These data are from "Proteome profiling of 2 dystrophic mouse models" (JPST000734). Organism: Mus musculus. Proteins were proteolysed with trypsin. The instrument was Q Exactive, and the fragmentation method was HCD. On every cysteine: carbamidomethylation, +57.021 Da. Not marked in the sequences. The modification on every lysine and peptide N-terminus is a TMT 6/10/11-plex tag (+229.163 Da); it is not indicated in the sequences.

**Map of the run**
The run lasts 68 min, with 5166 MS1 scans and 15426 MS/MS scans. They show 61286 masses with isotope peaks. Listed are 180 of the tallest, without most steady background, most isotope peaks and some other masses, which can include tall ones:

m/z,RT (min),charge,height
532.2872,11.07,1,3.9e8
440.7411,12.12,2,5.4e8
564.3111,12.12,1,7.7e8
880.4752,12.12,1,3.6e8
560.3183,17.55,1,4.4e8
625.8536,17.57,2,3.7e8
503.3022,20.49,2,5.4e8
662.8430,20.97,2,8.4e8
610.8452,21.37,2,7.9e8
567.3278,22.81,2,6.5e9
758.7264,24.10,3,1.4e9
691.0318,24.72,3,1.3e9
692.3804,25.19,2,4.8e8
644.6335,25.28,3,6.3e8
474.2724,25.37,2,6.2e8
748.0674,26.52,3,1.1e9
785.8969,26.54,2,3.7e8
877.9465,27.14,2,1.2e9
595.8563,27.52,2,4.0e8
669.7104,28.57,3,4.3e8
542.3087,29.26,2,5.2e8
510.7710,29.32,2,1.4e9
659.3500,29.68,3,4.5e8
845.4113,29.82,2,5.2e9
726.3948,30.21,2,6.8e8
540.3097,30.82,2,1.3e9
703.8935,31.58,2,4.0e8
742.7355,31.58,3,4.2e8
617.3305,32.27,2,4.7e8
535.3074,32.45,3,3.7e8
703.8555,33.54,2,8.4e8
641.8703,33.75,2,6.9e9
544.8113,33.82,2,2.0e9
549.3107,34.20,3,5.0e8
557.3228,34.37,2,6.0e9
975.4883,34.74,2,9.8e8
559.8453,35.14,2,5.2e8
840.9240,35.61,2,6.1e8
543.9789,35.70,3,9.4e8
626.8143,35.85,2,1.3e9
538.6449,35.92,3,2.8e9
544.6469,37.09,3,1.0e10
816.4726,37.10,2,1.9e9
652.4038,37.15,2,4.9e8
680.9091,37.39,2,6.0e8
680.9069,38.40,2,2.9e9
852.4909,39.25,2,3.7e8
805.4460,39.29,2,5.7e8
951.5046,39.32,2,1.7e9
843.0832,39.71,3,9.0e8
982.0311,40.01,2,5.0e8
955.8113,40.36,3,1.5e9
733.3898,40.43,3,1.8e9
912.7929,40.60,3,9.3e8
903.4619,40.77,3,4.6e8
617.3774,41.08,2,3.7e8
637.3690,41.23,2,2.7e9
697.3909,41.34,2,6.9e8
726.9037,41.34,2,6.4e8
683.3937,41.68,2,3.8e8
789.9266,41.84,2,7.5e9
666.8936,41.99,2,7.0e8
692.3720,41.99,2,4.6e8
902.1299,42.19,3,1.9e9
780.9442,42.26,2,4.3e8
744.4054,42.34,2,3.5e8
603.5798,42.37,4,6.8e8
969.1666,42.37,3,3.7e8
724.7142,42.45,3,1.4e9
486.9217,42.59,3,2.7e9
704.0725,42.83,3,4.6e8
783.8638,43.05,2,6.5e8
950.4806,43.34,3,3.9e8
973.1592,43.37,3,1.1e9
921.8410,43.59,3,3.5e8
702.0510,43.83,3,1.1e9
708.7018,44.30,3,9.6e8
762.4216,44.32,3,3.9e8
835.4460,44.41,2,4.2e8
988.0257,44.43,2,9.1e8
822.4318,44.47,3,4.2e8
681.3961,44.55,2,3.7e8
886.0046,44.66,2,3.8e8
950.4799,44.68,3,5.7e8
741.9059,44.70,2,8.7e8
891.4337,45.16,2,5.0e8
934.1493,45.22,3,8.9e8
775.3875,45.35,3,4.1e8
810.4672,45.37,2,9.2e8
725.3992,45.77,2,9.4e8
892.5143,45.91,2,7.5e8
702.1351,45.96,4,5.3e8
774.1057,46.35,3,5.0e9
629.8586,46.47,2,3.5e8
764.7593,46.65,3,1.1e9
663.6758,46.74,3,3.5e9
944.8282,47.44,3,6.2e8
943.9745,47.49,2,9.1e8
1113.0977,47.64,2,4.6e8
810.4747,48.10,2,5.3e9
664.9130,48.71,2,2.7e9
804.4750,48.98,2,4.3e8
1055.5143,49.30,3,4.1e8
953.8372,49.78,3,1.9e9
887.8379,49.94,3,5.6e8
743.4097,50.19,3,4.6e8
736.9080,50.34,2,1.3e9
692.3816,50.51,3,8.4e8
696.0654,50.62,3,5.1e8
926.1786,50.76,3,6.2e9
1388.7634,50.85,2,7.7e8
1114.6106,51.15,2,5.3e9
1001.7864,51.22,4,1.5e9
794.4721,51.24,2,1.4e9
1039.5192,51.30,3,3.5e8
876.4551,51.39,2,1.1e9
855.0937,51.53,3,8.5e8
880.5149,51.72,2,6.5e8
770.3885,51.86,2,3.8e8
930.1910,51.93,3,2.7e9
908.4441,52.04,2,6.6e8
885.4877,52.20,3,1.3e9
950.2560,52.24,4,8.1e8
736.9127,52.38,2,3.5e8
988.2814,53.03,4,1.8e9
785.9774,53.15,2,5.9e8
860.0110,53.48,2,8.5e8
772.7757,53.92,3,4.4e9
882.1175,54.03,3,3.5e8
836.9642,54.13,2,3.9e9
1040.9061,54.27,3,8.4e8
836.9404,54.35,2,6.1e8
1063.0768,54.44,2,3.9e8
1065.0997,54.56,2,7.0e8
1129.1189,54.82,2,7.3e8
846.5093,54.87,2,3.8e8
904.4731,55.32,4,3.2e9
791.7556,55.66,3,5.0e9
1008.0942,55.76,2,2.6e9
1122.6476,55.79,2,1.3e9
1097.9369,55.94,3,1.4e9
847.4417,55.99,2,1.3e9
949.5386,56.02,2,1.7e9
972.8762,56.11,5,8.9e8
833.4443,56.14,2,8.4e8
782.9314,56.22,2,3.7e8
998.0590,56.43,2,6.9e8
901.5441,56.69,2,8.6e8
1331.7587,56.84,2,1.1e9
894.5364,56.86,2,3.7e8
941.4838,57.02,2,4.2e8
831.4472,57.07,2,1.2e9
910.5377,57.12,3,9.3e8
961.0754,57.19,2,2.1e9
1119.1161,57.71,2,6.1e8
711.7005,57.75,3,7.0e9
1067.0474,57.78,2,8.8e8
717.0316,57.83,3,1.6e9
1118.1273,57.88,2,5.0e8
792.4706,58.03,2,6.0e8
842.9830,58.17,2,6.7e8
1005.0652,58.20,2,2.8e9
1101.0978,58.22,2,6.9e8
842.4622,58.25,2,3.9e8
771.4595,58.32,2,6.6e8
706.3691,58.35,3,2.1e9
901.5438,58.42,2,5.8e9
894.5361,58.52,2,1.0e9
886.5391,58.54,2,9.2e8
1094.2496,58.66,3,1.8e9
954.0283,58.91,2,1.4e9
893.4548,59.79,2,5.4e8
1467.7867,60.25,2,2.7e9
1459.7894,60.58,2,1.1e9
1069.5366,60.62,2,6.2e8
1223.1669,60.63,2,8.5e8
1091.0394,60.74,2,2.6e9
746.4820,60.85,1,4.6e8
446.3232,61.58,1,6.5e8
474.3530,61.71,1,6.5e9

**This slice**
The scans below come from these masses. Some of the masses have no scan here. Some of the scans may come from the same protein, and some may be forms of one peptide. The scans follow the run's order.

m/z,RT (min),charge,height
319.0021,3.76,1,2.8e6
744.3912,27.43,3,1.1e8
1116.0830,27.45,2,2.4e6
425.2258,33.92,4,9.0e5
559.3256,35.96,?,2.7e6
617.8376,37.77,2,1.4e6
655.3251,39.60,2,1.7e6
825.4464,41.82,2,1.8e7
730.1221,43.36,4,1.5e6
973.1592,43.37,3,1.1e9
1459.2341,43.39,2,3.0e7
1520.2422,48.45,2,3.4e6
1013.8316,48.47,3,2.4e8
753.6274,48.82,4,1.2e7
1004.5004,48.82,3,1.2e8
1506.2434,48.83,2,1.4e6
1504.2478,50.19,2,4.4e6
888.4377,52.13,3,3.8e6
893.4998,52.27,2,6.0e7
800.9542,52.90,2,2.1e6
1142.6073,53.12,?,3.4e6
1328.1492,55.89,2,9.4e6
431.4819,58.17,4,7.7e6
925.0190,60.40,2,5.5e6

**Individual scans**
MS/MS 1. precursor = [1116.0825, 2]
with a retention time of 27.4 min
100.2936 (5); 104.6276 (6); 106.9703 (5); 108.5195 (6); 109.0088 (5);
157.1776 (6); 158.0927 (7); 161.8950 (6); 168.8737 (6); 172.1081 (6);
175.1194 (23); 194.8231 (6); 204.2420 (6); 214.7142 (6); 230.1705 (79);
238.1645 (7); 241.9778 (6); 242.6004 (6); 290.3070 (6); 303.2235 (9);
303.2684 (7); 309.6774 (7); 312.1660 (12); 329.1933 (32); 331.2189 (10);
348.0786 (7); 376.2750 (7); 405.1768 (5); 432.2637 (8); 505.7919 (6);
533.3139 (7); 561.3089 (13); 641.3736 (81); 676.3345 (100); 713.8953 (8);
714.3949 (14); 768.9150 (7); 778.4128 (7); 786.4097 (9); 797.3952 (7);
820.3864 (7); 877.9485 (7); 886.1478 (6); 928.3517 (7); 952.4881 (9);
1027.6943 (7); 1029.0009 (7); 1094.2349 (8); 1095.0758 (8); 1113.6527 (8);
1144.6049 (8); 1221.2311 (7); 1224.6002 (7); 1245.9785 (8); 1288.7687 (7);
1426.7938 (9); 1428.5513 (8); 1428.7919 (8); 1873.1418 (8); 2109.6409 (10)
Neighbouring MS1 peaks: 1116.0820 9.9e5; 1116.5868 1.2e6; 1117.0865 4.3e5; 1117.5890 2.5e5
Ions assigned: 175.1194 [y1] | 329.1933 [y3] | 641.3736 [y6] | 1113.6527 [y8] | 1426.7938 [y11] | 713.8953 [y11++] | 778.4128 [y12++] | 331.2189 [b1] | 432.2637 [b2] | 561.3089 [b3] | 676.3345 [b4] | 158.0927 [y1-NH3] | 312.1660 [y3-NH3] | 303.2235 [a1] | 533.3139 [a3] | 230.1705 [intact tag]
Shortlist:
1) TTEDEPSEKDALQPGR (confidence 99%)
From: Fructose-1,6-bisphosphatase isozyme 2 (Fbp2, P70695)

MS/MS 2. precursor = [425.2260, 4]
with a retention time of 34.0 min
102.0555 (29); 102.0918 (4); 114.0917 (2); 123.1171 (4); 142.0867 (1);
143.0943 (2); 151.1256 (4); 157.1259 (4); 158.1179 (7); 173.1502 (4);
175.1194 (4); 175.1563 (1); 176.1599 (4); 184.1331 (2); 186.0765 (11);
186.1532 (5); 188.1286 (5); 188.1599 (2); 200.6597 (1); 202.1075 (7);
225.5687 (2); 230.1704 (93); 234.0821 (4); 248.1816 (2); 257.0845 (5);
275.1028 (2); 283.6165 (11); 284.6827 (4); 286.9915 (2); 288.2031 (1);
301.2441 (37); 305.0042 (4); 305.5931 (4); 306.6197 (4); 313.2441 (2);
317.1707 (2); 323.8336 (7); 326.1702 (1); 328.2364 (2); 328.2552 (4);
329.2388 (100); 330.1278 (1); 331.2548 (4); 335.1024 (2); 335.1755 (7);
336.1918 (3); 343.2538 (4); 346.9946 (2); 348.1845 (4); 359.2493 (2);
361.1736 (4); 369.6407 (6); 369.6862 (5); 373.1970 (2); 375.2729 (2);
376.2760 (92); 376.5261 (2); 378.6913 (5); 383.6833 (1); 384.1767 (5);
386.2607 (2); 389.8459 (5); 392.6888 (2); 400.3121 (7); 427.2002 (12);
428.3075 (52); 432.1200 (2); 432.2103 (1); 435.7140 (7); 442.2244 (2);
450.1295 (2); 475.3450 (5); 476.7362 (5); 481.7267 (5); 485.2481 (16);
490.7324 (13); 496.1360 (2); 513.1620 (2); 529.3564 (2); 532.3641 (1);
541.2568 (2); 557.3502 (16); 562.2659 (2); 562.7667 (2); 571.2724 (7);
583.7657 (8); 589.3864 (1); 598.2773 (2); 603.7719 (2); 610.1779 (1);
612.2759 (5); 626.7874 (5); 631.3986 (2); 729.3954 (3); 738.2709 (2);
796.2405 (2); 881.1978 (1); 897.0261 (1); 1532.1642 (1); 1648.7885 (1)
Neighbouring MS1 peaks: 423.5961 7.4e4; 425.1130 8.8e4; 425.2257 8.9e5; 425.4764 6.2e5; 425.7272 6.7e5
Ions assigned: 376.2760 [y1] | 475.3450 [y2] | 532.3641 [y3] | 589.3864 [y4] | 378.6913 [y5++] | 435.7140 [y6++] | 485.2481 [y7++] | 571.2724 [y9++] | 329.2388 [b1] | 428.3075 [b2] | 557.3502 [b3] | 729.3954 [b5] | 359.2493 [y1-NH3] | 369.6862 [y5-H2O++] | 427.2002 [y6-NH3++] | 476.7362 [y7-NH3++] | 562.2659 [y9-H2O++] | 626.7874 [y10-H2O++] | 301.2441 [a1] | 400.3121 [a2] | 529.3564 [a3] | 496.1360 [internal DVNE[Cation:Ca]] | 102.0555 [imm. E] | 230.1704 [intact tag]
Shortlist:
1) VVEGDVNEGGVK with a calcium ion in place of two protons (+37.947 Da) (unlocalised) (confidence 90%)
From: Receptor expression-enhancing protein (Reep1, A0A1D5RLF1)

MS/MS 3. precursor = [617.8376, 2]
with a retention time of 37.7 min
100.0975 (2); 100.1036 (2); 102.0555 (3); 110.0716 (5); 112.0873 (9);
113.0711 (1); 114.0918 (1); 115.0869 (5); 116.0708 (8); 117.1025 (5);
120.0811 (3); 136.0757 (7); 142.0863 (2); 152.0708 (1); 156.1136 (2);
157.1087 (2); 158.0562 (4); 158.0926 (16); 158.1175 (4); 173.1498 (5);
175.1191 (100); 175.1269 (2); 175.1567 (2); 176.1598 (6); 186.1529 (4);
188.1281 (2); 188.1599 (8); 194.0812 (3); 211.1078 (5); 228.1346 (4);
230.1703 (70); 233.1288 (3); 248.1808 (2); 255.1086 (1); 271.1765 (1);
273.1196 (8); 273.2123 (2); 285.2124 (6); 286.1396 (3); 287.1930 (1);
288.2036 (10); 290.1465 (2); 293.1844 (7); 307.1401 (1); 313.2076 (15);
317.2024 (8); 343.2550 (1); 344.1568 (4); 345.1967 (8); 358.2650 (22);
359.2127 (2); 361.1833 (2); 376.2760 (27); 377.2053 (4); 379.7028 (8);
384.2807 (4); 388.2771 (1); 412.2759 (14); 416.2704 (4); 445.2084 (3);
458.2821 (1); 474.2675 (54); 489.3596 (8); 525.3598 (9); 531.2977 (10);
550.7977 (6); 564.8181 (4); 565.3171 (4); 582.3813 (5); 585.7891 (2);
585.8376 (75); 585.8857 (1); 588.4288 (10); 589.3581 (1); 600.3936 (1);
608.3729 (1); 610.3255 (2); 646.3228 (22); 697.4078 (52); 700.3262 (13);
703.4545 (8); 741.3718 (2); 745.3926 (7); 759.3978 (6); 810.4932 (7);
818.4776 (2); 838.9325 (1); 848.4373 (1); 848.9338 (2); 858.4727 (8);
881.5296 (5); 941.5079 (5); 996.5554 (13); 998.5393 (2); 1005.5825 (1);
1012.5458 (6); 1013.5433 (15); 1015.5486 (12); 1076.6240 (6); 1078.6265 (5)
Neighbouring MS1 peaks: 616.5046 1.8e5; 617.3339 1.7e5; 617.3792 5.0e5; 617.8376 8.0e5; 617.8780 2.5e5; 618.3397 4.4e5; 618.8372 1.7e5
Ions assigned: 175.1191 [y1] | 290.1465 [y2] | 361.1833 [y3] | 474.2675 [y4] | 759.3978 [y7] | 858.4727 [y8] | 377.2053 [b1] | 589.3581 [b3] | 157.1087 [y1-H2O] | 158.0926 [y1-NH3] | 273.1196 [y2-NH3] | 344.1568 [y3-NH3] | 412.2759 [b2-CH4SO] | 525.3598 [b3-CH4SO] | 582.3813 [b4-CH4SO] | 697.4078 [b5-CH4SO] | 810.4932 [b6-CH4SO] | 881.5296 [b7-CH4SO] | 996.5554 [b8-CH4SO] | 585.8376 [precursor-CH4SO++] | 286.1396 [internal LGD] | 112.0873 [imm. R-NH3] | 230.1703 [intact tag]
Shortlist:
1) M[Oxidation]VLGDIADR (confidence 99%)
From: SNF-related serine/threonine-protein kinase (Snrk, Q8VDU5)
Likely interfering peptide: SVDDVIK (2+), giving 376.2760 [y1] | 416.2704 [b2] | 489.3596 [y2] | 531.2977 [b3] | 588.4288 [y3] | 646.3228 [b4] | 703.4545 [y4] | 745.3926 [b5] | 818.4776 [y5]

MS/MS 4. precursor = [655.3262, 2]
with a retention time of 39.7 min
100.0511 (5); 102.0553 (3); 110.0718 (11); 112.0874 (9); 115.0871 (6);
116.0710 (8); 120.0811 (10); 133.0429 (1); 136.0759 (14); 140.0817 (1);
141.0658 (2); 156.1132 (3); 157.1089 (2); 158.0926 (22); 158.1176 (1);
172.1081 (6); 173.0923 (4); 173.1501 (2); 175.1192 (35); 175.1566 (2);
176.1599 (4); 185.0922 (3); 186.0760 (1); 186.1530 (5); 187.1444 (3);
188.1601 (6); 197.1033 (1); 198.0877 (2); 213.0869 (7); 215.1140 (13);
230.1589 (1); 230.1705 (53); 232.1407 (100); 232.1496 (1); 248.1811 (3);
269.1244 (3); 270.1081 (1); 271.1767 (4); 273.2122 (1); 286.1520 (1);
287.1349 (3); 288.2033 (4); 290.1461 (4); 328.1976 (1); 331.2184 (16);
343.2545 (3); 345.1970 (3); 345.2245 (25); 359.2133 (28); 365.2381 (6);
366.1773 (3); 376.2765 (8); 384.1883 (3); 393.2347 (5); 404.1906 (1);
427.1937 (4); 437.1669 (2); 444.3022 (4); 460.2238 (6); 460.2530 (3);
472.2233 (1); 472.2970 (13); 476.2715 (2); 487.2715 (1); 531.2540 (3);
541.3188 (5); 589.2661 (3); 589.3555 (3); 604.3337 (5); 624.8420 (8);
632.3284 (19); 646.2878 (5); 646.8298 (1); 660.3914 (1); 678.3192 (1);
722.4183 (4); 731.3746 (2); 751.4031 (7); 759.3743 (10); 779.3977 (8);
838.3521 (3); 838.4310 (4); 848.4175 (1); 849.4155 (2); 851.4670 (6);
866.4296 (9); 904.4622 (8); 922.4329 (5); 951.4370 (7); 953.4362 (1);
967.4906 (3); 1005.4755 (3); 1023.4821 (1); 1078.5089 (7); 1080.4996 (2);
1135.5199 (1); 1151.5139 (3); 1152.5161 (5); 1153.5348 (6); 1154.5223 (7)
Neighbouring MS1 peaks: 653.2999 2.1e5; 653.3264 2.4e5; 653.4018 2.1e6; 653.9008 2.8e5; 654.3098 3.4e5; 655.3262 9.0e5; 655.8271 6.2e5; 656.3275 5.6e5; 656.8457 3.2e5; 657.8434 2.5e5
Ions assigned: 175.1192 [y1] | 232.1407 [y2] | 531.2540 [y5] | 678.3192 [y6] | 838.3521 [y7] | 951.4370 [y8] | 359.2133 [b1] | 472.2970 [b2] | 632.3284 [b3] | 779.3977 [b4] | 866.4296 [b5] | 1078.5089 [b7] | 157.1089 [y1-H2O] | 158.0926 [y1-NH3] | 215.1140 [y2-NH3] | 427.1937 [y4-NH3] | 848.4175 [b5-H2O] | 331.2184 [a1] | 444.3022 [a2] | 604.3337 [a3] | 751.4031 [a4] | 838.4310 [a5] | 185.0922 [internal SP] | 213.0869 [internal PD] | 270.1081 [internal PDG] | 102.0553 [imm. E] | 112.0874 [imm. R-NH3] | 120.0811 [imm. F] | 133.0429 [imm. C(cam)] | 230.1705 [intact tag]
Shortlist:
1) ELCFSPDGR (confidence 99%)
From: DDB1- and CUL4-associated factor 10 (Dcaf10, A2AKB9)

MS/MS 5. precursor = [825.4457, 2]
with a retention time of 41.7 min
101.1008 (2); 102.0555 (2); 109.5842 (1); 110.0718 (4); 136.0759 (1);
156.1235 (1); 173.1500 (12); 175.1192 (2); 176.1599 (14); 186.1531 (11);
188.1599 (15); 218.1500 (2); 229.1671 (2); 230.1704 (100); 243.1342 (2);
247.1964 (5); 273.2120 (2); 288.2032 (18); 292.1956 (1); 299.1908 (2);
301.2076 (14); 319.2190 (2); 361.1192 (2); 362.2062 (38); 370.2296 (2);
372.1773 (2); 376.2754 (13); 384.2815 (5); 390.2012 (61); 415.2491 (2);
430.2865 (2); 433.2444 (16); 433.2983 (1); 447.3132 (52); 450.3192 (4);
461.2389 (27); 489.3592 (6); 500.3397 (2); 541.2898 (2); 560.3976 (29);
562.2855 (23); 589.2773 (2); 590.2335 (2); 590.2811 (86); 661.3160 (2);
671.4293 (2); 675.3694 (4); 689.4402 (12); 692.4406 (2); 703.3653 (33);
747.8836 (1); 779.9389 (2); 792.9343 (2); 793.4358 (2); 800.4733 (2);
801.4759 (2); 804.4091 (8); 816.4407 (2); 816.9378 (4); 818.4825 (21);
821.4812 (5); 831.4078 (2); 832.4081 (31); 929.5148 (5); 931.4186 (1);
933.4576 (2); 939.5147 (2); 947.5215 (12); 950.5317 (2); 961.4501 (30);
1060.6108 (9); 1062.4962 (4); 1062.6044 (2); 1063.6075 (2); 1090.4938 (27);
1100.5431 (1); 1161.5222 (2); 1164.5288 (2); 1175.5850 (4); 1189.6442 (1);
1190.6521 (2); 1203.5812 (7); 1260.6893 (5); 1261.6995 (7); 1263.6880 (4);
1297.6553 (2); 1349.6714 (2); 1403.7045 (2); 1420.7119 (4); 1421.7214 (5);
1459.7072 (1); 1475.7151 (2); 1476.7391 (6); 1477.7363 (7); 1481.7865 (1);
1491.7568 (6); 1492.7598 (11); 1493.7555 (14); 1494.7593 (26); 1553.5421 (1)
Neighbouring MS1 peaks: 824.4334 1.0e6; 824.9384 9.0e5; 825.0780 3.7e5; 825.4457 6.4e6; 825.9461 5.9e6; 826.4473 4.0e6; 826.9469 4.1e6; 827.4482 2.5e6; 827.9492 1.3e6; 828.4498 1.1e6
Ions assigned: 376.2754 [y1] | 689.4402 [y4] | 818.4825 [y5] | 947.5215 [y6] | 1060.6108 [y7] | 1189.6442 [y8] | 1260.6893 [y9] | 390.2012 [b1] | 461.2389 [b2] | 590.2811 [b3] | 703.3653 [b4] | 832.4081 [b5] | 961.4501 [b6] | 671.4293 [y4-H2O] | 800.4733 [y5-H2O] | 929.5148 [y6-H2O] | 362.2062 [a1] | 433.2444 [a2] | 562.2855 [a3] | 675.3694 [a4] | 804.4091 [a5] | 933.4576 [a6] | 816.4407 [precursor-H2O++] | 816.9378 [precursor-NH3++] | 243.1342 [internal EL] | 372.1773 [internal ELE] | 102.0555 [imm. E] | 230.1704 [intact tag] | 1190.6521 [y8 13C]
Shortlist:
1) CAELEEALQ[Deamidated]K (confidence 70%)
2) CAELEEAQ[Deamidated]LK (confidence 25%)
These differ by one swap of neighbours.
From: Citron Rho-interacting kinase (Cit, P49025), if the peptide is right

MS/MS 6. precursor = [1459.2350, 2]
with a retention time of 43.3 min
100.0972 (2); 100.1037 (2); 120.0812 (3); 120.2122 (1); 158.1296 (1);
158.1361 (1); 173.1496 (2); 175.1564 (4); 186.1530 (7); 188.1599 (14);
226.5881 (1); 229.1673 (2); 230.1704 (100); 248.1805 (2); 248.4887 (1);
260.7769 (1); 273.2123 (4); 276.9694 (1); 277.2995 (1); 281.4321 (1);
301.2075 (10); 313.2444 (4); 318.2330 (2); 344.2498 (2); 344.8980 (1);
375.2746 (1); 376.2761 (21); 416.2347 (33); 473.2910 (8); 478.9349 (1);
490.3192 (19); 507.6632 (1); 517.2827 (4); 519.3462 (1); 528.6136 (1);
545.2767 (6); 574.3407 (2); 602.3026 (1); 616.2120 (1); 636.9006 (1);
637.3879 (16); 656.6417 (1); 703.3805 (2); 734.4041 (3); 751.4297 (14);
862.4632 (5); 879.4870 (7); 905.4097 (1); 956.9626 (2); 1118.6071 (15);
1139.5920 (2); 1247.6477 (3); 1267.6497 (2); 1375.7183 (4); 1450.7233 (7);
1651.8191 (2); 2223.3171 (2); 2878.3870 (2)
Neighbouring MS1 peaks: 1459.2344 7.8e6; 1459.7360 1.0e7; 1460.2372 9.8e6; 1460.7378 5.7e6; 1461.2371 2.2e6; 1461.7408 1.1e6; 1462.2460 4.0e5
Ions assigned: 376.2761 [y1] | 490.3192 [y2] | 637.3879 [y3] | 751.4297 [y4] | 879.4870 [y5] | 301.2075 [b1] | 416.2347 [b2] | 545.2767 [b3] | 1118.6071 [b6] | 1247.6477 [b7] | 1375.7183 [b8] | 1651.8191 [b10] | 473.2910 [y2-NH3] | 734.4041 [y4-NH3] | 862.4632 [y5-NH3] | 273.2123 [a1] | 517.2827 [a3] | 1450.7233 [precursor-NH3++] | 574.3407 [internal TKD] | 703.3805 [internal DETK] | 120.0812 [imm. F] | 230.1704 [intact tag]
Shortlist:
1) ADETKDEQFEQCVQNFNK (confidence 99%)
From: Myc box-dependent-interacting protein 1 (Bin1, O08539)

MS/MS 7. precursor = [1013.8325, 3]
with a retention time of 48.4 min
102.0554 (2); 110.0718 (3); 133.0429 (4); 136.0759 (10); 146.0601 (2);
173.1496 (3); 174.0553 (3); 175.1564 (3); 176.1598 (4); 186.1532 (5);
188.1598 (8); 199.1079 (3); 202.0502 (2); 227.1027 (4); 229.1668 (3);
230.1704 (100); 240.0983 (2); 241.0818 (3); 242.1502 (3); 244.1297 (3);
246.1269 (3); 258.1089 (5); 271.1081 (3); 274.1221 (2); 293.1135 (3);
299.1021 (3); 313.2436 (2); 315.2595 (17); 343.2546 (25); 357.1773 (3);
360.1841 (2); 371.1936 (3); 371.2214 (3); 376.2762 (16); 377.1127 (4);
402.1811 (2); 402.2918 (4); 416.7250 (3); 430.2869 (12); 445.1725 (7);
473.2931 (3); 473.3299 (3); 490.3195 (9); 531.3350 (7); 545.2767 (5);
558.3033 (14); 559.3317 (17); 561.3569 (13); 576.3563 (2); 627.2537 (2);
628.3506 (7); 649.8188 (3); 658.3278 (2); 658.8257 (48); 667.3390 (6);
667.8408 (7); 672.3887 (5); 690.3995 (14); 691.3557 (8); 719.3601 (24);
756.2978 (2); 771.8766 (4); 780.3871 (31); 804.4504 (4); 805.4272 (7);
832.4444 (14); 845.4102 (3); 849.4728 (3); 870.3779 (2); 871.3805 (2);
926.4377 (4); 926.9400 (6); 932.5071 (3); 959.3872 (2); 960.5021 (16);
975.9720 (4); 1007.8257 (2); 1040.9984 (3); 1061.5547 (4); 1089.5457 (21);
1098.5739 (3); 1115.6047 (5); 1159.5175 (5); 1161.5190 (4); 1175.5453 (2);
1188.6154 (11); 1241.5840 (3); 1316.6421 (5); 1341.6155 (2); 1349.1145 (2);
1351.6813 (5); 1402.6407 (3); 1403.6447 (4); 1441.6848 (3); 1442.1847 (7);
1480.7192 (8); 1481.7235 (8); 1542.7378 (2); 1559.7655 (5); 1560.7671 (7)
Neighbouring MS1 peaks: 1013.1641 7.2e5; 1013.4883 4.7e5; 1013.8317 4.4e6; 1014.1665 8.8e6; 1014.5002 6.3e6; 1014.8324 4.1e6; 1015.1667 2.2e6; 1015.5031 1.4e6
Ions assigned: 376.2762 [y1] | 490.3195 [y2] | 561.3569 [y3] | 690.3995 [y4] | 805.4272 [y5] | 1115.6047 [y8] | 558.3033 [y8++] | 667.3390 [y9++] | 1559.7655 [y11] | 780.3871 [y11++] | 926.4377 [y13++] | 975.9720 [y14++] | 1349.1145 [y20++] | 343.2546 [b1] | 430.2869 [b2] | 559.3317 [b3] | 719.3601 [b4] | 832.4444 [b5] | 960.5021 [b6] | 1089.5457 [b7] | 1188.6154 [b8] | 1351.6813 [b9] | 1480.7192 [b10] | 1175.5453 [b17++] | 473.2931 [y2-NH3] | 672.3887 [y4-H2O] | 1098.5739 [y8-NH3] | 1316.6421 [y9-NH3] | 658.3278 [y9-H2O++] | 658.8257 [y9-NH3++] | 1542.7378 [y11-NH3] | 771.8766 [y11-NH3++] | 315.2595 [a1] | 402.2918 [a2] | 531.3350 [a3] | 804.4504 [a5] | 932.5071 [a6] | 1061.5547 [a7] | 1007.8257 [precursor-H2O+++] | 199.1079 [internal EP-CO] | 227.1027 [internal EP] | 240.0983 [internal QE-H2O] | 242.1502 [internal LQ] | 246.1269 [internal CL-CO] | 258.1089 [internal QE] | 274.1221 [internal CL] | 293.1135 [internal YE] | 357.1773 [internal QEV] | 371.1936 [internal LQE] | 377.1127 [internal SEC] | 402.1811 [internal CLQ] | 445.1725 [internal PEW[Dioxidation]] | 102.0554 [imm. E] | 133.0429 [imm. C(cam)] | 136.0759 [imm. Y] | 230.1704 [intact tag] | 667.8408 [y9++ 13C] | 926.9400 [y13++ 13C] | 1481.7235 [b10 13C] | 1560.7671 [y11 13C]
Shortlist:
1) LSECLQEVYEPEW[Dioxidation]PGRDEANK (confidence 90%)
From: Myc box-dependent-interacting protein 1 (Bin1, O08539)

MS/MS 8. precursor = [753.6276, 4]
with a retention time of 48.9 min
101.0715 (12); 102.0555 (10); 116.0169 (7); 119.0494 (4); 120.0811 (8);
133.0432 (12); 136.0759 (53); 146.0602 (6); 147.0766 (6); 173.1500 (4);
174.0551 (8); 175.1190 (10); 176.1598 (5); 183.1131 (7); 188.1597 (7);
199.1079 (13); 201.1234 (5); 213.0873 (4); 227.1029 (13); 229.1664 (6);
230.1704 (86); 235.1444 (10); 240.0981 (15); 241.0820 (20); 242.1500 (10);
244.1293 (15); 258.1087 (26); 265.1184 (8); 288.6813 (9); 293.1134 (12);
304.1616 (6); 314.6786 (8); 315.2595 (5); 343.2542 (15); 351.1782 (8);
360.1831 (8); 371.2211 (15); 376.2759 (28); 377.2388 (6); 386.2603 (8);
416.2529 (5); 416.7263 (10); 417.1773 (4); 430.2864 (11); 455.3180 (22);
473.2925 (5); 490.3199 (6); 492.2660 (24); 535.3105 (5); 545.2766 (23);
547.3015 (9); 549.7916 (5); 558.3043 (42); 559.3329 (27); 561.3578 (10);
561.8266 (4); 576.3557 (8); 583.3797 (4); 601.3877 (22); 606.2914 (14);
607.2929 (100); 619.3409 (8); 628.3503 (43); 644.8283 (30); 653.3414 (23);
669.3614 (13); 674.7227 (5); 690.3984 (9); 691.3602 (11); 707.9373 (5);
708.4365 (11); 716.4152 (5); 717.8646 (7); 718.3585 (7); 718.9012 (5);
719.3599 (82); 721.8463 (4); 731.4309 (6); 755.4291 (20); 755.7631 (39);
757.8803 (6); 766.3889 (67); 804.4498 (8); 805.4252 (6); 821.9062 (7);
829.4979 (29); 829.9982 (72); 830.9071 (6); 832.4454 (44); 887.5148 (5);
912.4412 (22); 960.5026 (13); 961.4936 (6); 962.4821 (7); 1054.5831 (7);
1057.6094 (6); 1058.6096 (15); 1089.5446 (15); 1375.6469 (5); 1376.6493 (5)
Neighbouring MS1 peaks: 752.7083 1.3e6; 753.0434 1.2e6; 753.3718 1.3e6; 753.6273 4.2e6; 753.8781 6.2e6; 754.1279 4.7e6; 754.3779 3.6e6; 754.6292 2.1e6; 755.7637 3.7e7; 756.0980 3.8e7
Relative to scan 7, the neutral mass is about 27.99 Da lighter. Recurring here: scan 7's b6, b7, y1, y2, y3, y4, y5 and y8++. Shifted by that mass, divided by the ion's charge: that scan's y9++ to 653.3414, y11++ to 766.3889, y13++ to 912.4412.
Ions assigned: 376.2759 [y1] | 490.3199 [y2] | 561.3578 [y3] | 690.3984 [y4] | 805.4252 [y5] | 558.3043 [y8++] | 653.3414 [y9++] | 717.8646 [y10++] | 766.3889 [y11++] | 830.9071 [y12++] | 912.4412 [y13++] | 343.2542 [b1] | 430.2864 [b2] | 559.3329 [b3] | 719.3599 [b4] | 832.4454 [b5] | 960.5026 [b6] | 1089.5446 [b7] | 473.2925 [y2-NH3] | 549.7916 [y8-NH3++] | 644.8283 [y9-NH3++] | 757.8803 [y11-NH3++] | 821.9062 [y12-H2O++] | 315.2595 [a1] | 691.3602 [a4] | 804.4498 [a5] | 417.1773 [internal PEW[Trp->Kynurenin]] | 101.0715 [imm. Q] | 102.0555 [imm. E] | 133.0432 [imm. C(cam)] | 136.0759 [imm. Y] | 230.1704 [intact tag]
Shortlist:
1) LSECLQEVYEPEW[Trp->Kynurenin]PGRDEANK (confidence 90%)
From: Myc box-dependent-interacting protein 1 (Bin1, O08539)

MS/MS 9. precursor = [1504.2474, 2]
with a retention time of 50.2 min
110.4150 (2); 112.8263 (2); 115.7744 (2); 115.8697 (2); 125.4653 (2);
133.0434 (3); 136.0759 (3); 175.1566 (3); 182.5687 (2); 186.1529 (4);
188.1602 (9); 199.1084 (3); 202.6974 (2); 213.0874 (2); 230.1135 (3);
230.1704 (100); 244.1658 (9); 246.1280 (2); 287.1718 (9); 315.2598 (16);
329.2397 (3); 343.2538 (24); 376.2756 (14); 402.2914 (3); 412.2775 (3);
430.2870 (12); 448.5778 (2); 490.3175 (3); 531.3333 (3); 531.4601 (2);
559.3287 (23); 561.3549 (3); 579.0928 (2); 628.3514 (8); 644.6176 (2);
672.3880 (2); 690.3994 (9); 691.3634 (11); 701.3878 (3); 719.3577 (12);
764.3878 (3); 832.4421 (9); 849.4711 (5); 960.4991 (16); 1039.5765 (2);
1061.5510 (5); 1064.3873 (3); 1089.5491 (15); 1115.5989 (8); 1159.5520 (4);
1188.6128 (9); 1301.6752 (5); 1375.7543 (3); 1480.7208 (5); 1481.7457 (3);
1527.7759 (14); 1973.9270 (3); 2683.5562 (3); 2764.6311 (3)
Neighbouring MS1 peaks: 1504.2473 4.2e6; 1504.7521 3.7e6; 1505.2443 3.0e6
Compared with scan 8, this peptide measures about 4.00 Da lighter. Shared peaks include that scan's b4, b5, b6, b7, y1, y2, y3 and y4. Shifted by that mass, divided by the ion's charge: scan 8's y11++ to 764.3878.
Ions assigned: 376.2756 [y1] | 490.3175 [y2] | 561.3549 [y3] | 690.3994 [y4] | 1115.5989 [y8] | 1301.6752 [y9] | 1527.7759 [y11] | 764.3878 [y11++] | 343.2538 [b1] | 430.2870 [b2] | 559.3287 [b3] | 719.3577 [b4] | 832.4421 [b5] | 960.4991 [b6] | 1089.5491 [b7] | 1188.6128 [b8] | 1480.7208 [b10] | 1159.5520 [b17++] | 672.3880 [y4-H2O] | 412.2775 [b2-H2O] | 315.2598 [a1] | 402.2914 [a2] | 531.3333 [a3] | 691.3634 [a4] | 1061.5510 [a7] | 133.0434 [imm. C(cam)] | 136.0759 [imm. Y] | 230.1704 [intact tag]
Shortlist:
1) LSECLQEVYEPEWPGRDEANK (confidence 99%)
From: Myc box-dependent-interacting protein 1 (Bin1, O08539)

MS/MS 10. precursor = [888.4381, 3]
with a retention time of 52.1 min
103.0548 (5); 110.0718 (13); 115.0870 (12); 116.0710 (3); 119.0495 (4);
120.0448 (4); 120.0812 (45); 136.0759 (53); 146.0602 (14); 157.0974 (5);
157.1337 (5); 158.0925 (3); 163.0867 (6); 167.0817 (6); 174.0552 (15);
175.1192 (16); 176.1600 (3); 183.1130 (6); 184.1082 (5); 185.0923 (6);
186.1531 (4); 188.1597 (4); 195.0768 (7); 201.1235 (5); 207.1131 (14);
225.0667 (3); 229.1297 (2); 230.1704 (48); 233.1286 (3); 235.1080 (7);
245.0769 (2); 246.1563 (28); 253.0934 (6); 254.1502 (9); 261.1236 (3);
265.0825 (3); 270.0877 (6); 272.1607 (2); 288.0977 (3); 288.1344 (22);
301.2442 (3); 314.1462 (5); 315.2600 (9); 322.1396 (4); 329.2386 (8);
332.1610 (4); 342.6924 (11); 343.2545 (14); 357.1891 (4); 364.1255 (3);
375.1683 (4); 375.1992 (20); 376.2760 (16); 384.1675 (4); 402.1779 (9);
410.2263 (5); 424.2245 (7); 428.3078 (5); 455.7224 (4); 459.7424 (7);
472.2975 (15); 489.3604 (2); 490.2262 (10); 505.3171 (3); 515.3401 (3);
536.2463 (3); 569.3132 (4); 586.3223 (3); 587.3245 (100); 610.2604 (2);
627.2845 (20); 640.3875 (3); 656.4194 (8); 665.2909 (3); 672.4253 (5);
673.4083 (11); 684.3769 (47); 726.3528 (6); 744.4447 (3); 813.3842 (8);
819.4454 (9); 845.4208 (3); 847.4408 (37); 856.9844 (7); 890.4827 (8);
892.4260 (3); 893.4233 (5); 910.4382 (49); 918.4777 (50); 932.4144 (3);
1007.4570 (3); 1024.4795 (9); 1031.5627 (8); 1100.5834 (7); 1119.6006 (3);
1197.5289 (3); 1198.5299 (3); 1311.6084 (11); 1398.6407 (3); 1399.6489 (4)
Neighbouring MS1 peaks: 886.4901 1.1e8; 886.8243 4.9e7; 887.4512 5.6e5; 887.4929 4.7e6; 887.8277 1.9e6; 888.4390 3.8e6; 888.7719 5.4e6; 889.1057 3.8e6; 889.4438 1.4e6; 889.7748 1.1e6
Ions assigned: 175.1192 [y1] | 246.1563 [y2] | 375.1992 [y3] | 490.2262 [y4] | 627.2845 [y5] | 314.1462 [y5++] | 726.3528 [y6] | 813.3842 [y7] | 910.4382 [y8] | 455.7224 [y8++] | 1024.4795 [y9] | 1311.6084 [y11] | 1398.6407 [y12] | 343.2545 [b1] | 472.2975 [b2] | 587.3245 [b3] | 684.3769 [b4] | 847.4408 [b5] | 918.4777 [b6] | 1031.5627 [b7] | 158.0925 [y1-NH3] | 229.1297 [y2-NH3] | 357.1891 [y3-H2O] | 610.2604 [y5-NH3] | 892.4260 [y8-H2O] | 1007.4570 [y9-NH3] | 1197.5289 [y10-NH3] | 569.3132 [b3-H2O] | 1100.5834 [b8-H2O] | 315.2600 [a1] | 819.4454 [a5] | 890.4827 [a6] | 157.0974 [internal SP-CO] | 167.0817 [internal SP-H2O] | 183.1130 [internal IS-H2O] | 185.0923 [internal SP] | 201.1235 [internal IS] | 207.1131 [internal YA-CO] | 233.1286 [internal PY-CO] | 235.1080 [internal YA] | 245.0769 [internal ED] | 253.0934 [internal HD] | 254.1502 [internal AIS-H2O] | 261.1236 [internal PY] | 272.1607 [internal AIS] | 288.1344 [internal PW[Trp->Kynurenin]] | 322.1396 [internal SFS] | 332.1610 [internal PYA] | 375.1683 [internal SPW[Trp->Kynurenin]] | 402.1779 [internal PW[Trp->Kynurenin]N] | 536.2463 [internal PSVHD] | 665.2909 [internal PSVHDE] | 110.0718 [imm. H] | 120.0812 [imm. F] | 136.0759 [imm. Y] | 230.1704 [intact tag] | 1198.5299 [y10-NH3 13C] | 1399.6489 [y12 13C]
Shortlist:
1) IEDPYAISFSPW[Trp->Kynurenin]NPSVHDEAR (confidence 90%)
From: AKT-interacting protein (Aktip, Q64362)

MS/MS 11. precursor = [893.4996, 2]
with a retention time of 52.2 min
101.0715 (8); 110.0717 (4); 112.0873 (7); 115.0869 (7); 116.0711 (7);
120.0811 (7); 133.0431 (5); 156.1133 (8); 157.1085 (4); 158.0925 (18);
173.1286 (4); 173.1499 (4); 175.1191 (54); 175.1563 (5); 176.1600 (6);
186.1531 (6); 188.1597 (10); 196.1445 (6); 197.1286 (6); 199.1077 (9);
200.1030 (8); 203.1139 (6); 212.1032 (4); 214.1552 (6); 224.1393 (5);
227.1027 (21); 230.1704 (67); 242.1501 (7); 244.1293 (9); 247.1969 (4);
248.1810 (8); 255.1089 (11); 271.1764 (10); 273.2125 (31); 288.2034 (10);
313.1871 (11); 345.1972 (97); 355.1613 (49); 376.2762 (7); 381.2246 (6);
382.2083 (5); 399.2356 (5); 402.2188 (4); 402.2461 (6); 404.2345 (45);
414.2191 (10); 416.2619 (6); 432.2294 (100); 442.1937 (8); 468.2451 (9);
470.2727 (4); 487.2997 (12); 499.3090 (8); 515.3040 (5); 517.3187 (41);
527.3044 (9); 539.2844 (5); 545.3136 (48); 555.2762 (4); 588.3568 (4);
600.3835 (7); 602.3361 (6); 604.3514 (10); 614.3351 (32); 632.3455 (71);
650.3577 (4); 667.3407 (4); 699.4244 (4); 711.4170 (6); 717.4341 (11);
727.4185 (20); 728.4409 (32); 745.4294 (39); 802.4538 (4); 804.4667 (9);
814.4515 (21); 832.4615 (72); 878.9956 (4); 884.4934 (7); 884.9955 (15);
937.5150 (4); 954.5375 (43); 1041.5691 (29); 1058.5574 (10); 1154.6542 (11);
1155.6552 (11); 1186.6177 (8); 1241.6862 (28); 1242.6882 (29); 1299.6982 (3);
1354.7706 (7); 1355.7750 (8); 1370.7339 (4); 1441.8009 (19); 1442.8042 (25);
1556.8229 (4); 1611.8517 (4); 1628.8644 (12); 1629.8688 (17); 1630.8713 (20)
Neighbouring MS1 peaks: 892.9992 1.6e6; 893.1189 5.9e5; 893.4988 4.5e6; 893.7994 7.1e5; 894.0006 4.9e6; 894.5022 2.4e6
Ions assigned: 175.1191 [y1] | 288.2034 [y2] | 416.2619 [y3] | 487.2997 [y4] | 600.3835 [y5] | 728.4409 [y6] | 954.5375 [y8] | 1041.5691 [y9] | 1154.6542 [y10] | 1241.6862 [y11] | 1354.7706 [y12] | 1441.8009 [y13] | 345.1972 [b1] | 432.2294 [b2] | 545.3136 [b3] | 632.3455 [b4] | 745.4294 [b5] | 832.4615 [b6] | 1058.5574 [b8] | 1186.6177 [b9] | 1299.6982 [b10] | 1370.7339 [b11] | 157.1085 [y1-H2O] | 158.0925 [y1-NH3] | 271.1764 [y2-NH3] | 399.2356 [y3-NH3] | 470.2727 [y4-NH3] | 711.4170 [y6-NH3] | 937.5150 [y8-NH3] | 414.2191 [b2-H2O] | 527.3044 [b3-H2O] | 614.3351 [b4-H2O] | 727.4185 [b5-H2O] | 814.4515 [b6-H2O] | 404.2345 [a2] | 517.3187 [a3] | 604.3514 [a4] | 717.4341 [a5] | 804.4667 [a6] | 884.4934 [precursor-H2O++] | 199.1077 [internal PE-CO] | 200.1030 [internal AQ] | 214.1552 [internal QL-CO] | 227.1027 [internal PE] | 242.1501 [internal QL] | 313.1871 [internal QLA] | 355.1613 [internal PEQ] | 442.1937 [internal SPEQ] | 468.2451 [internal PEQL] | 539.2844 [internal PEQLA] | 667.3407 [internal PEQLAQ] | 101.0715 [imm. Q] | 112.0873 [imm. R-NH3] | 230.1704 [intact tag] | 884.9955 [precursor-H2O++ 13C] | 1155.6552 [y10 13C] | 1242.6882 [y11 13C] | 1355.7750 [y12 13C] | 1442.8042 [y13 13C]
Shortlist:
1) DSISLSPEQLAQLR (confidence 99%)
From: Carbonic anhydrase 1 (Ca1, P13634)

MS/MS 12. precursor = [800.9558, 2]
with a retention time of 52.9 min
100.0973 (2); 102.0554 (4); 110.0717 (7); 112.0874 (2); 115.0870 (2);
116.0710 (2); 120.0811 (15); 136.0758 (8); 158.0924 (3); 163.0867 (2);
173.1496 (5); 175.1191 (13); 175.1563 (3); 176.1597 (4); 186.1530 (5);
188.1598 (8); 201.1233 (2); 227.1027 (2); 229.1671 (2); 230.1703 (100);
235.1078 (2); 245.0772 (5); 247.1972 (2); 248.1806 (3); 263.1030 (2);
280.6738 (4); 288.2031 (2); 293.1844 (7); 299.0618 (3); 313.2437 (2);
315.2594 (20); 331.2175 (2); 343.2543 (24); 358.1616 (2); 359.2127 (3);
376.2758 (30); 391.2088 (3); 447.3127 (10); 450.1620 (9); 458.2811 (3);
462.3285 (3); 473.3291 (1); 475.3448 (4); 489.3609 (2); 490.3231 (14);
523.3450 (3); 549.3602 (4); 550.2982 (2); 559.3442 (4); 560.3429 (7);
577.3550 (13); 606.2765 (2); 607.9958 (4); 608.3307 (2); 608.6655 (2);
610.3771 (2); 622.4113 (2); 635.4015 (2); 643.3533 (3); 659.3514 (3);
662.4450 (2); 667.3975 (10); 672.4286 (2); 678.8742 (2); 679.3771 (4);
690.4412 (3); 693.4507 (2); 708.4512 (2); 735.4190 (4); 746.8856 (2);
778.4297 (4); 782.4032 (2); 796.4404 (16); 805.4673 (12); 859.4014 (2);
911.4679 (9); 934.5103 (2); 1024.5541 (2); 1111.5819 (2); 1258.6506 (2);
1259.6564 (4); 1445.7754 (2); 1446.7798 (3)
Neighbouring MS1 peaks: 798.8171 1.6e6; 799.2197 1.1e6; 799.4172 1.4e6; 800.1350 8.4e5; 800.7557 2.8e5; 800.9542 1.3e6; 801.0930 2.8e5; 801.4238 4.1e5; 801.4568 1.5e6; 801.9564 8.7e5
Ions assigned: 376.2758 [y1] | 447.3127 [y2] | 610.3771 [y3] | 667.3975 [y4] | 796.4404 [y5] | 911.4679 [y6] | 1024.5541 [y7] | 1111.5819 [y8] | 1258.6506 [y9] | 343.2543 [b1] | 490.3231 [b2] | 577.3550 [b3] | 690.4412 [b4] | 805.4673 [b5] | 934.5103 [b6] | 778.4297 [y5-H2O] | 559.3442 [b3-H2O] | 672.4286 [b4-H2O] | 315.2594 [a1] | 462.3285 [a2] | 549.3602 [a3] | 662.4450 [a4] | 201.1233 [internal SL] | 235.1078 [internal FS] | 245.0772 [internal N[Deamidated]E] | 358.1616 [internal LN[Deamidated]E] | 102.0554 [imm. E] | 120.0811 [imm. F] | 136.0758 [imm. Y] | 230.1703 [intact tag]
Shortlist:
1) IFSLN[Deamidated]EGYAK (confidence 99%)
From: Fructose-1,6-bisphosphatase isozyme 2 (Fbp2, P70695)

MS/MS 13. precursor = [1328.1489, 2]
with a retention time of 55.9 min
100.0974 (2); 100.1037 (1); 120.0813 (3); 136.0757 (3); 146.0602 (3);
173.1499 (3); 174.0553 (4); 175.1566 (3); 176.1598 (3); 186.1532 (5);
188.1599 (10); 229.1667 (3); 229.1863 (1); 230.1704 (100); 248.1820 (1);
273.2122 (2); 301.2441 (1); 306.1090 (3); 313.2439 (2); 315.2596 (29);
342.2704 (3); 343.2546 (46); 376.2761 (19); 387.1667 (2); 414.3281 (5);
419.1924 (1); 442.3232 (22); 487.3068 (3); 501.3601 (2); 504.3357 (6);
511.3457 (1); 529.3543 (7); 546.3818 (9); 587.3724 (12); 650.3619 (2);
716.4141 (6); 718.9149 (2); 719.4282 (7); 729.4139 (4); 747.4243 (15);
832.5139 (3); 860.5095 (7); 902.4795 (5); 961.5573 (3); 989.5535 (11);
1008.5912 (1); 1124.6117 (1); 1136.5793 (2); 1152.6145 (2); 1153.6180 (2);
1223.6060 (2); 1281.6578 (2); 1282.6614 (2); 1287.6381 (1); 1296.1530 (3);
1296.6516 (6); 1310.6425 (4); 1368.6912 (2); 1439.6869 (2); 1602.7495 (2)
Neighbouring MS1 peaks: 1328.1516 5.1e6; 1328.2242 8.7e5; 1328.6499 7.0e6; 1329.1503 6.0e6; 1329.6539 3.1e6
Ions assigned: 376.2761 [y1] | 504.3357 [y2] | 343.2546 [b1] | 442.3232 [b2] | 529.3543 [b3] | 747.4243 [b4] | 860.5095 [b5] | 989.5535 [b6] | 1152.6145 [b7] | 1281.6578 [b8] | 1368.6912 [b9] | 487.3068 [y2-NH3] | 587.3724 [y3-CH4SO] | 716.4141 [y4-CH4SO] | 902.4795 [y6-CH4SO] | 1136.5793 [y8-CH4SO] | 1223.6060 [y9-CH4SO] | 1310.6425 [y10-CH4SO] | 1439.6869 [y11-CH4SO] | 1602.7495 [y12-CH4SO] | 511.3457 [b3-H2O] | 729.4139 [b4-H2O] | 315.2596 [a1] | 414.3281 [a2] | 501.3601 [a3] | 719.4282 [a4] | 832.5139 [a5] | 961.5573 [a6] | 1296.1530 [precursor-CH4SO++] | 306.1090 [internal SW[Dioxidation]] | 419.1924 [internal SW[Dioxidation]L] | 120.0813 [imm. F] | 136.0757 [imm. Y] | 230.1704 [intact tag] | 1153.6180 [b7 13C] | 1282.6614 [b8 13C] | 1296.6516 [precursor-CH4SO++ 13C]
Shortlist:
1) IVSW[Dioxidation]LEYESSFSGEEM[Oxidation]QK (confidence 90%)
From: Peptidyl-prolyl cis-trans isomerase FKBP4 (Fkbp4, P30416)

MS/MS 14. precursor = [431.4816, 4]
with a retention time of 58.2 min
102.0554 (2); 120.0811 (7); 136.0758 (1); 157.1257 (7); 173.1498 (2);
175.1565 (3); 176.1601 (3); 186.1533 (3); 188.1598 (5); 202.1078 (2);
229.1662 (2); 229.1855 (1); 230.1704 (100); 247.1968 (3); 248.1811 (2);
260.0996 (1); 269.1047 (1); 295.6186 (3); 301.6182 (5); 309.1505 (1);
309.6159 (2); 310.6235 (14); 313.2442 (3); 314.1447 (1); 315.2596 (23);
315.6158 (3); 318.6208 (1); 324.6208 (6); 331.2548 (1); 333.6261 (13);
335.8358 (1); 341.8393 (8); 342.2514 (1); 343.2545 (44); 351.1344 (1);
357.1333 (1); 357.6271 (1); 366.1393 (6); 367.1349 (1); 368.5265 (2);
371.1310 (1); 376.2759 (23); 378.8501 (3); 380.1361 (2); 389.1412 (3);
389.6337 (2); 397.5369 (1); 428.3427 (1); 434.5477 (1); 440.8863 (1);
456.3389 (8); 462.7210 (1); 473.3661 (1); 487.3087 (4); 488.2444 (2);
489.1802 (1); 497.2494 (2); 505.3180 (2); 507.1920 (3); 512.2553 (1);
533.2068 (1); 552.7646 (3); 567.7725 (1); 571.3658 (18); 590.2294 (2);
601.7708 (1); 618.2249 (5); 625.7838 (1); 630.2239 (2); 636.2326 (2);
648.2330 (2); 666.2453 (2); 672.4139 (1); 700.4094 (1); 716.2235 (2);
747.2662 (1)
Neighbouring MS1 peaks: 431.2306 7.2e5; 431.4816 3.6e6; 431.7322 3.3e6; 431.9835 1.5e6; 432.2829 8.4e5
Ions assigned: 376.2759 [y1] | 462.7210 [y5++] | 512.2553 [y6++] | 343.2545 [b1] | 456.3389 [b2] | 571.3658 [b3] | 700.4094 [b4] | 567.7725 [y7-H2O++] | 315.2596 [a1] | 428.3427 [a2] | 672.4139 [a4] | 102.0554 [imm. E] | 120.0811 [imm. F] | 230.1704 [intact tag]
Shortlist:
1) LLDEVFFSEK, carrying a calcium ion in place of two protons (+37.947 Da) at an undetermined site (confidence 90%)
From: Proteasome subunit alpha type-4 (Psma4, Q9R1P0)

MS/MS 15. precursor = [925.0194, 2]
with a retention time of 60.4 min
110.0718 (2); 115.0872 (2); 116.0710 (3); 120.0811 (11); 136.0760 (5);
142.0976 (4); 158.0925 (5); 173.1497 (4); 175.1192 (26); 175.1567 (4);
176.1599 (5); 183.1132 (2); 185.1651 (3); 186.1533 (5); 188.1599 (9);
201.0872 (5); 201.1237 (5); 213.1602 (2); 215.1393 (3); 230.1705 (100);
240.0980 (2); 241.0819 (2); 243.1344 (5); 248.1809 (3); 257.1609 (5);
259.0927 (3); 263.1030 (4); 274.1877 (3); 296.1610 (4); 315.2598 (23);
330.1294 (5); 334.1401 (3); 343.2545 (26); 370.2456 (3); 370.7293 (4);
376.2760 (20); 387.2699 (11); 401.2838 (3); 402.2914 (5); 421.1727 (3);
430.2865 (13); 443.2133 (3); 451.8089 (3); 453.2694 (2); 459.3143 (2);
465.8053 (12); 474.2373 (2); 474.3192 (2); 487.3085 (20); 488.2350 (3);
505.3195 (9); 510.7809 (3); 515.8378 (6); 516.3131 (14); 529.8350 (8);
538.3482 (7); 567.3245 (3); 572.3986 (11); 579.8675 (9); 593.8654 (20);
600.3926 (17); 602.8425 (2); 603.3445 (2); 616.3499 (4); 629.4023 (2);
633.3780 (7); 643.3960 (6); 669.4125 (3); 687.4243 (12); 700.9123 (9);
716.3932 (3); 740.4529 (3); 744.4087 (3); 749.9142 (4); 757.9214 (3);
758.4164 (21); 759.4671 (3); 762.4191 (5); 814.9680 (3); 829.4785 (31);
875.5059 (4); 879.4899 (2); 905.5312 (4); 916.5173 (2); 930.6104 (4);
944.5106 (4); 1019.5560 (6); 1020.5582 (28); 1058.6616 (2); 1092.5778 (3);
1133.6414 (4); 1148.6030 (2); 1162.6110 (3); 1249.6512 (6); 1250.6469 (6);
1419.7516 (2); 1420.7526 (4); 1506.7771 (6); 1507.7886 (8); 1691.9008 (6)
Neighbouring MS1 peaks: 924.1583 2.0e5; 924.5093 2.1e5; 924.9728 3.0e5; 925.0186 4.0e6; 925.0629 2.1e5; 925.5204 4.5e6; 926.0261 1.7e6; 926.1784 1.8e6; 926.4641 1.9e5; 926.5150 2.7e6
Ions assigned: 175.1192 [y1] | 274.1877 [y2] | 387.2699 [y3] | 516.3131 [y4] | 716.3932 [y6] | 829.4785 [y7] | 944.5106 [y8] | 1162.6110 [y10] | 1249.6512 [y11] | 1419.7516 [y13] | 1506.7771 [y14] | 343.2545 [b1] | 430.2865 [b2] | 487.3085 [b3] | 600.3926 [b4] | 687.4243 [b5] | 905.5312 [b7] | 1020.5582 [b8] | 1133.6414 [b9] | 158.0925 [y1-NH3] | 257.1609 [y2-NH3] | 370.2456 [y3-NH3] | 669.4125 [b5-H2O] | 740.4529 [b6-H2O] | 315.2598 [a1] | 402.2914 [a2] | 459.3143 [a3] | 572.3986 [a4] | 330.1294 [internal AEE] | 334.1401 [internal AFD] | 421.1727 [internal SAFD] | 443.2133 [internal IAEE] | 120.0811 [imm. F] | 230.1705 [intact tag] | 1250.6469 [y11 13C] | 1507.7886 [y14 13C]
Shortlist:
1) LSGLSAFDIAEELVR (confidence 99%)
From: Methyl-CpG-binding domain protein 3 (Mbd3, Q9Z2D8)

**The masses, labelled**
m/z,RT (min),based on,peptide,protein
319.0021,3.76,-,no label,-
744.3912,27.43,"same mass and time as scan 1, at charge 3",TTEDEPSEKDALQPGR,Fbp2
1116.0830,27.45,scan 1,TTEDEPSEKDALQPGR,Fbp2
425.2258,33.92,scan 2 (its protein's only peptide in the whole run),VVEGDVNEGGVK with a calcium ion in place of two protons (+37.947 Da); the site is not settled,Reep1 (rests on one peptide)
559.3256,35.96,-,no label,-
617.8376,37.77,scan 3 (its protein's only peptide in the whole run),M[Oxidation]VLGDIADR,Snrk (rests on one peptide)
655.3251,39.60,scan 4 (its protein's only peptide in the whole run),ELCFSPDGR,Dcaf10 (rests on one peptide)
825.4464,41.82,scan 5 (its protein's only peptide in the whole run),CAELEEALQ[Deamidated]K (uncertain),"Cit, if the peptide is right (rests on one peptide)"
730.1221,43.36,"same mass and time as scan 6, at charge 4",ADETKDEQFEQCVQNFNK,Bin1
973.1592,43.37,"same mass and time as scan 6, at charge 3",ADETKDEQFEQCVQNFNK,Bin1
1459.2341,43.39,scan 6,ADETKDEQFEQCVQNFNK,Bin1
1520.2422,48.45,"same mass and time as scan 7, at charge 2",LSECLQEVYEPEW[Dioxidation]PGRDEANK,Bin1
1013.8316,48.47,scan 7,LSECLQEVYEPEW[Dioxidation]PGRDEANK,Bin1
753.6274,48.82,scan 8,LSECLQEVYEPEW[Trp->Kynurenin]PGRDEANK,Bin1
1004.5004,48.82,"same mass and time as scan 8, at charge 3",LSECLQEVYEPEW[Trp->Kynurenin]PGRDEANK,Bin1
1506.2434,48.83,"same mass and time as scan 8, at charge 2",LSECLQEVYEPEW[Trp->Kynurenin]PGRDEANK,Bin1
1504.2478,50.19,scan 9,LSECLQEVYEPEWPGRDEANK,Bin1
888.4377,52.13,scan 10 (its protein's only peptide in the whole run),IEDPYAISFSPW[Trp->Kynurenin]NPSVHDEAR,Aktip (rests on one peptide)
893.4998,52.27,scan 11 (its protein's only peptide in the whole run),DSISLSPEQLAQLR,Ca1 (rests on one peptide)
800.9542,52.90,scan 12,IFSLN[Deamidated]EGYAK,Fbp2
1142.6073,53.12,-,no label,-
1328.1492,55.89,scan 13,IVSW[Dioxidation]LEYESSFSGEEM[Oxidation]QK,Fkbp4
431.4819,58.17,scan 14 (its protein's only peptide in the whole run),LLDEVFFSEK with a calcium ion in place of two protons (+37.947 Da) (unlocalised),Psma4 (rests on one peptide)
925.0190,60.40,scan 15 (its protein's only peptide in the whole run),LSGLSAFDIAEELVR,Mbd3 (rests on one peptide)

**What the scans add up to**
- Scans 1 and 12: 2 peptides of Fructose-1,6-bisphosphatase isozyme 2 (Fbp2, P70695). These scans cover residues 143-158 and 209-218 of its 339 residues.
- Scans 6, 7, 8 and 9: 2 peptides of Myc box-dependent-interacting protein 1 (Bin1, O08539). These scans cover residues 36-53 and 82-102 of its 588 residues.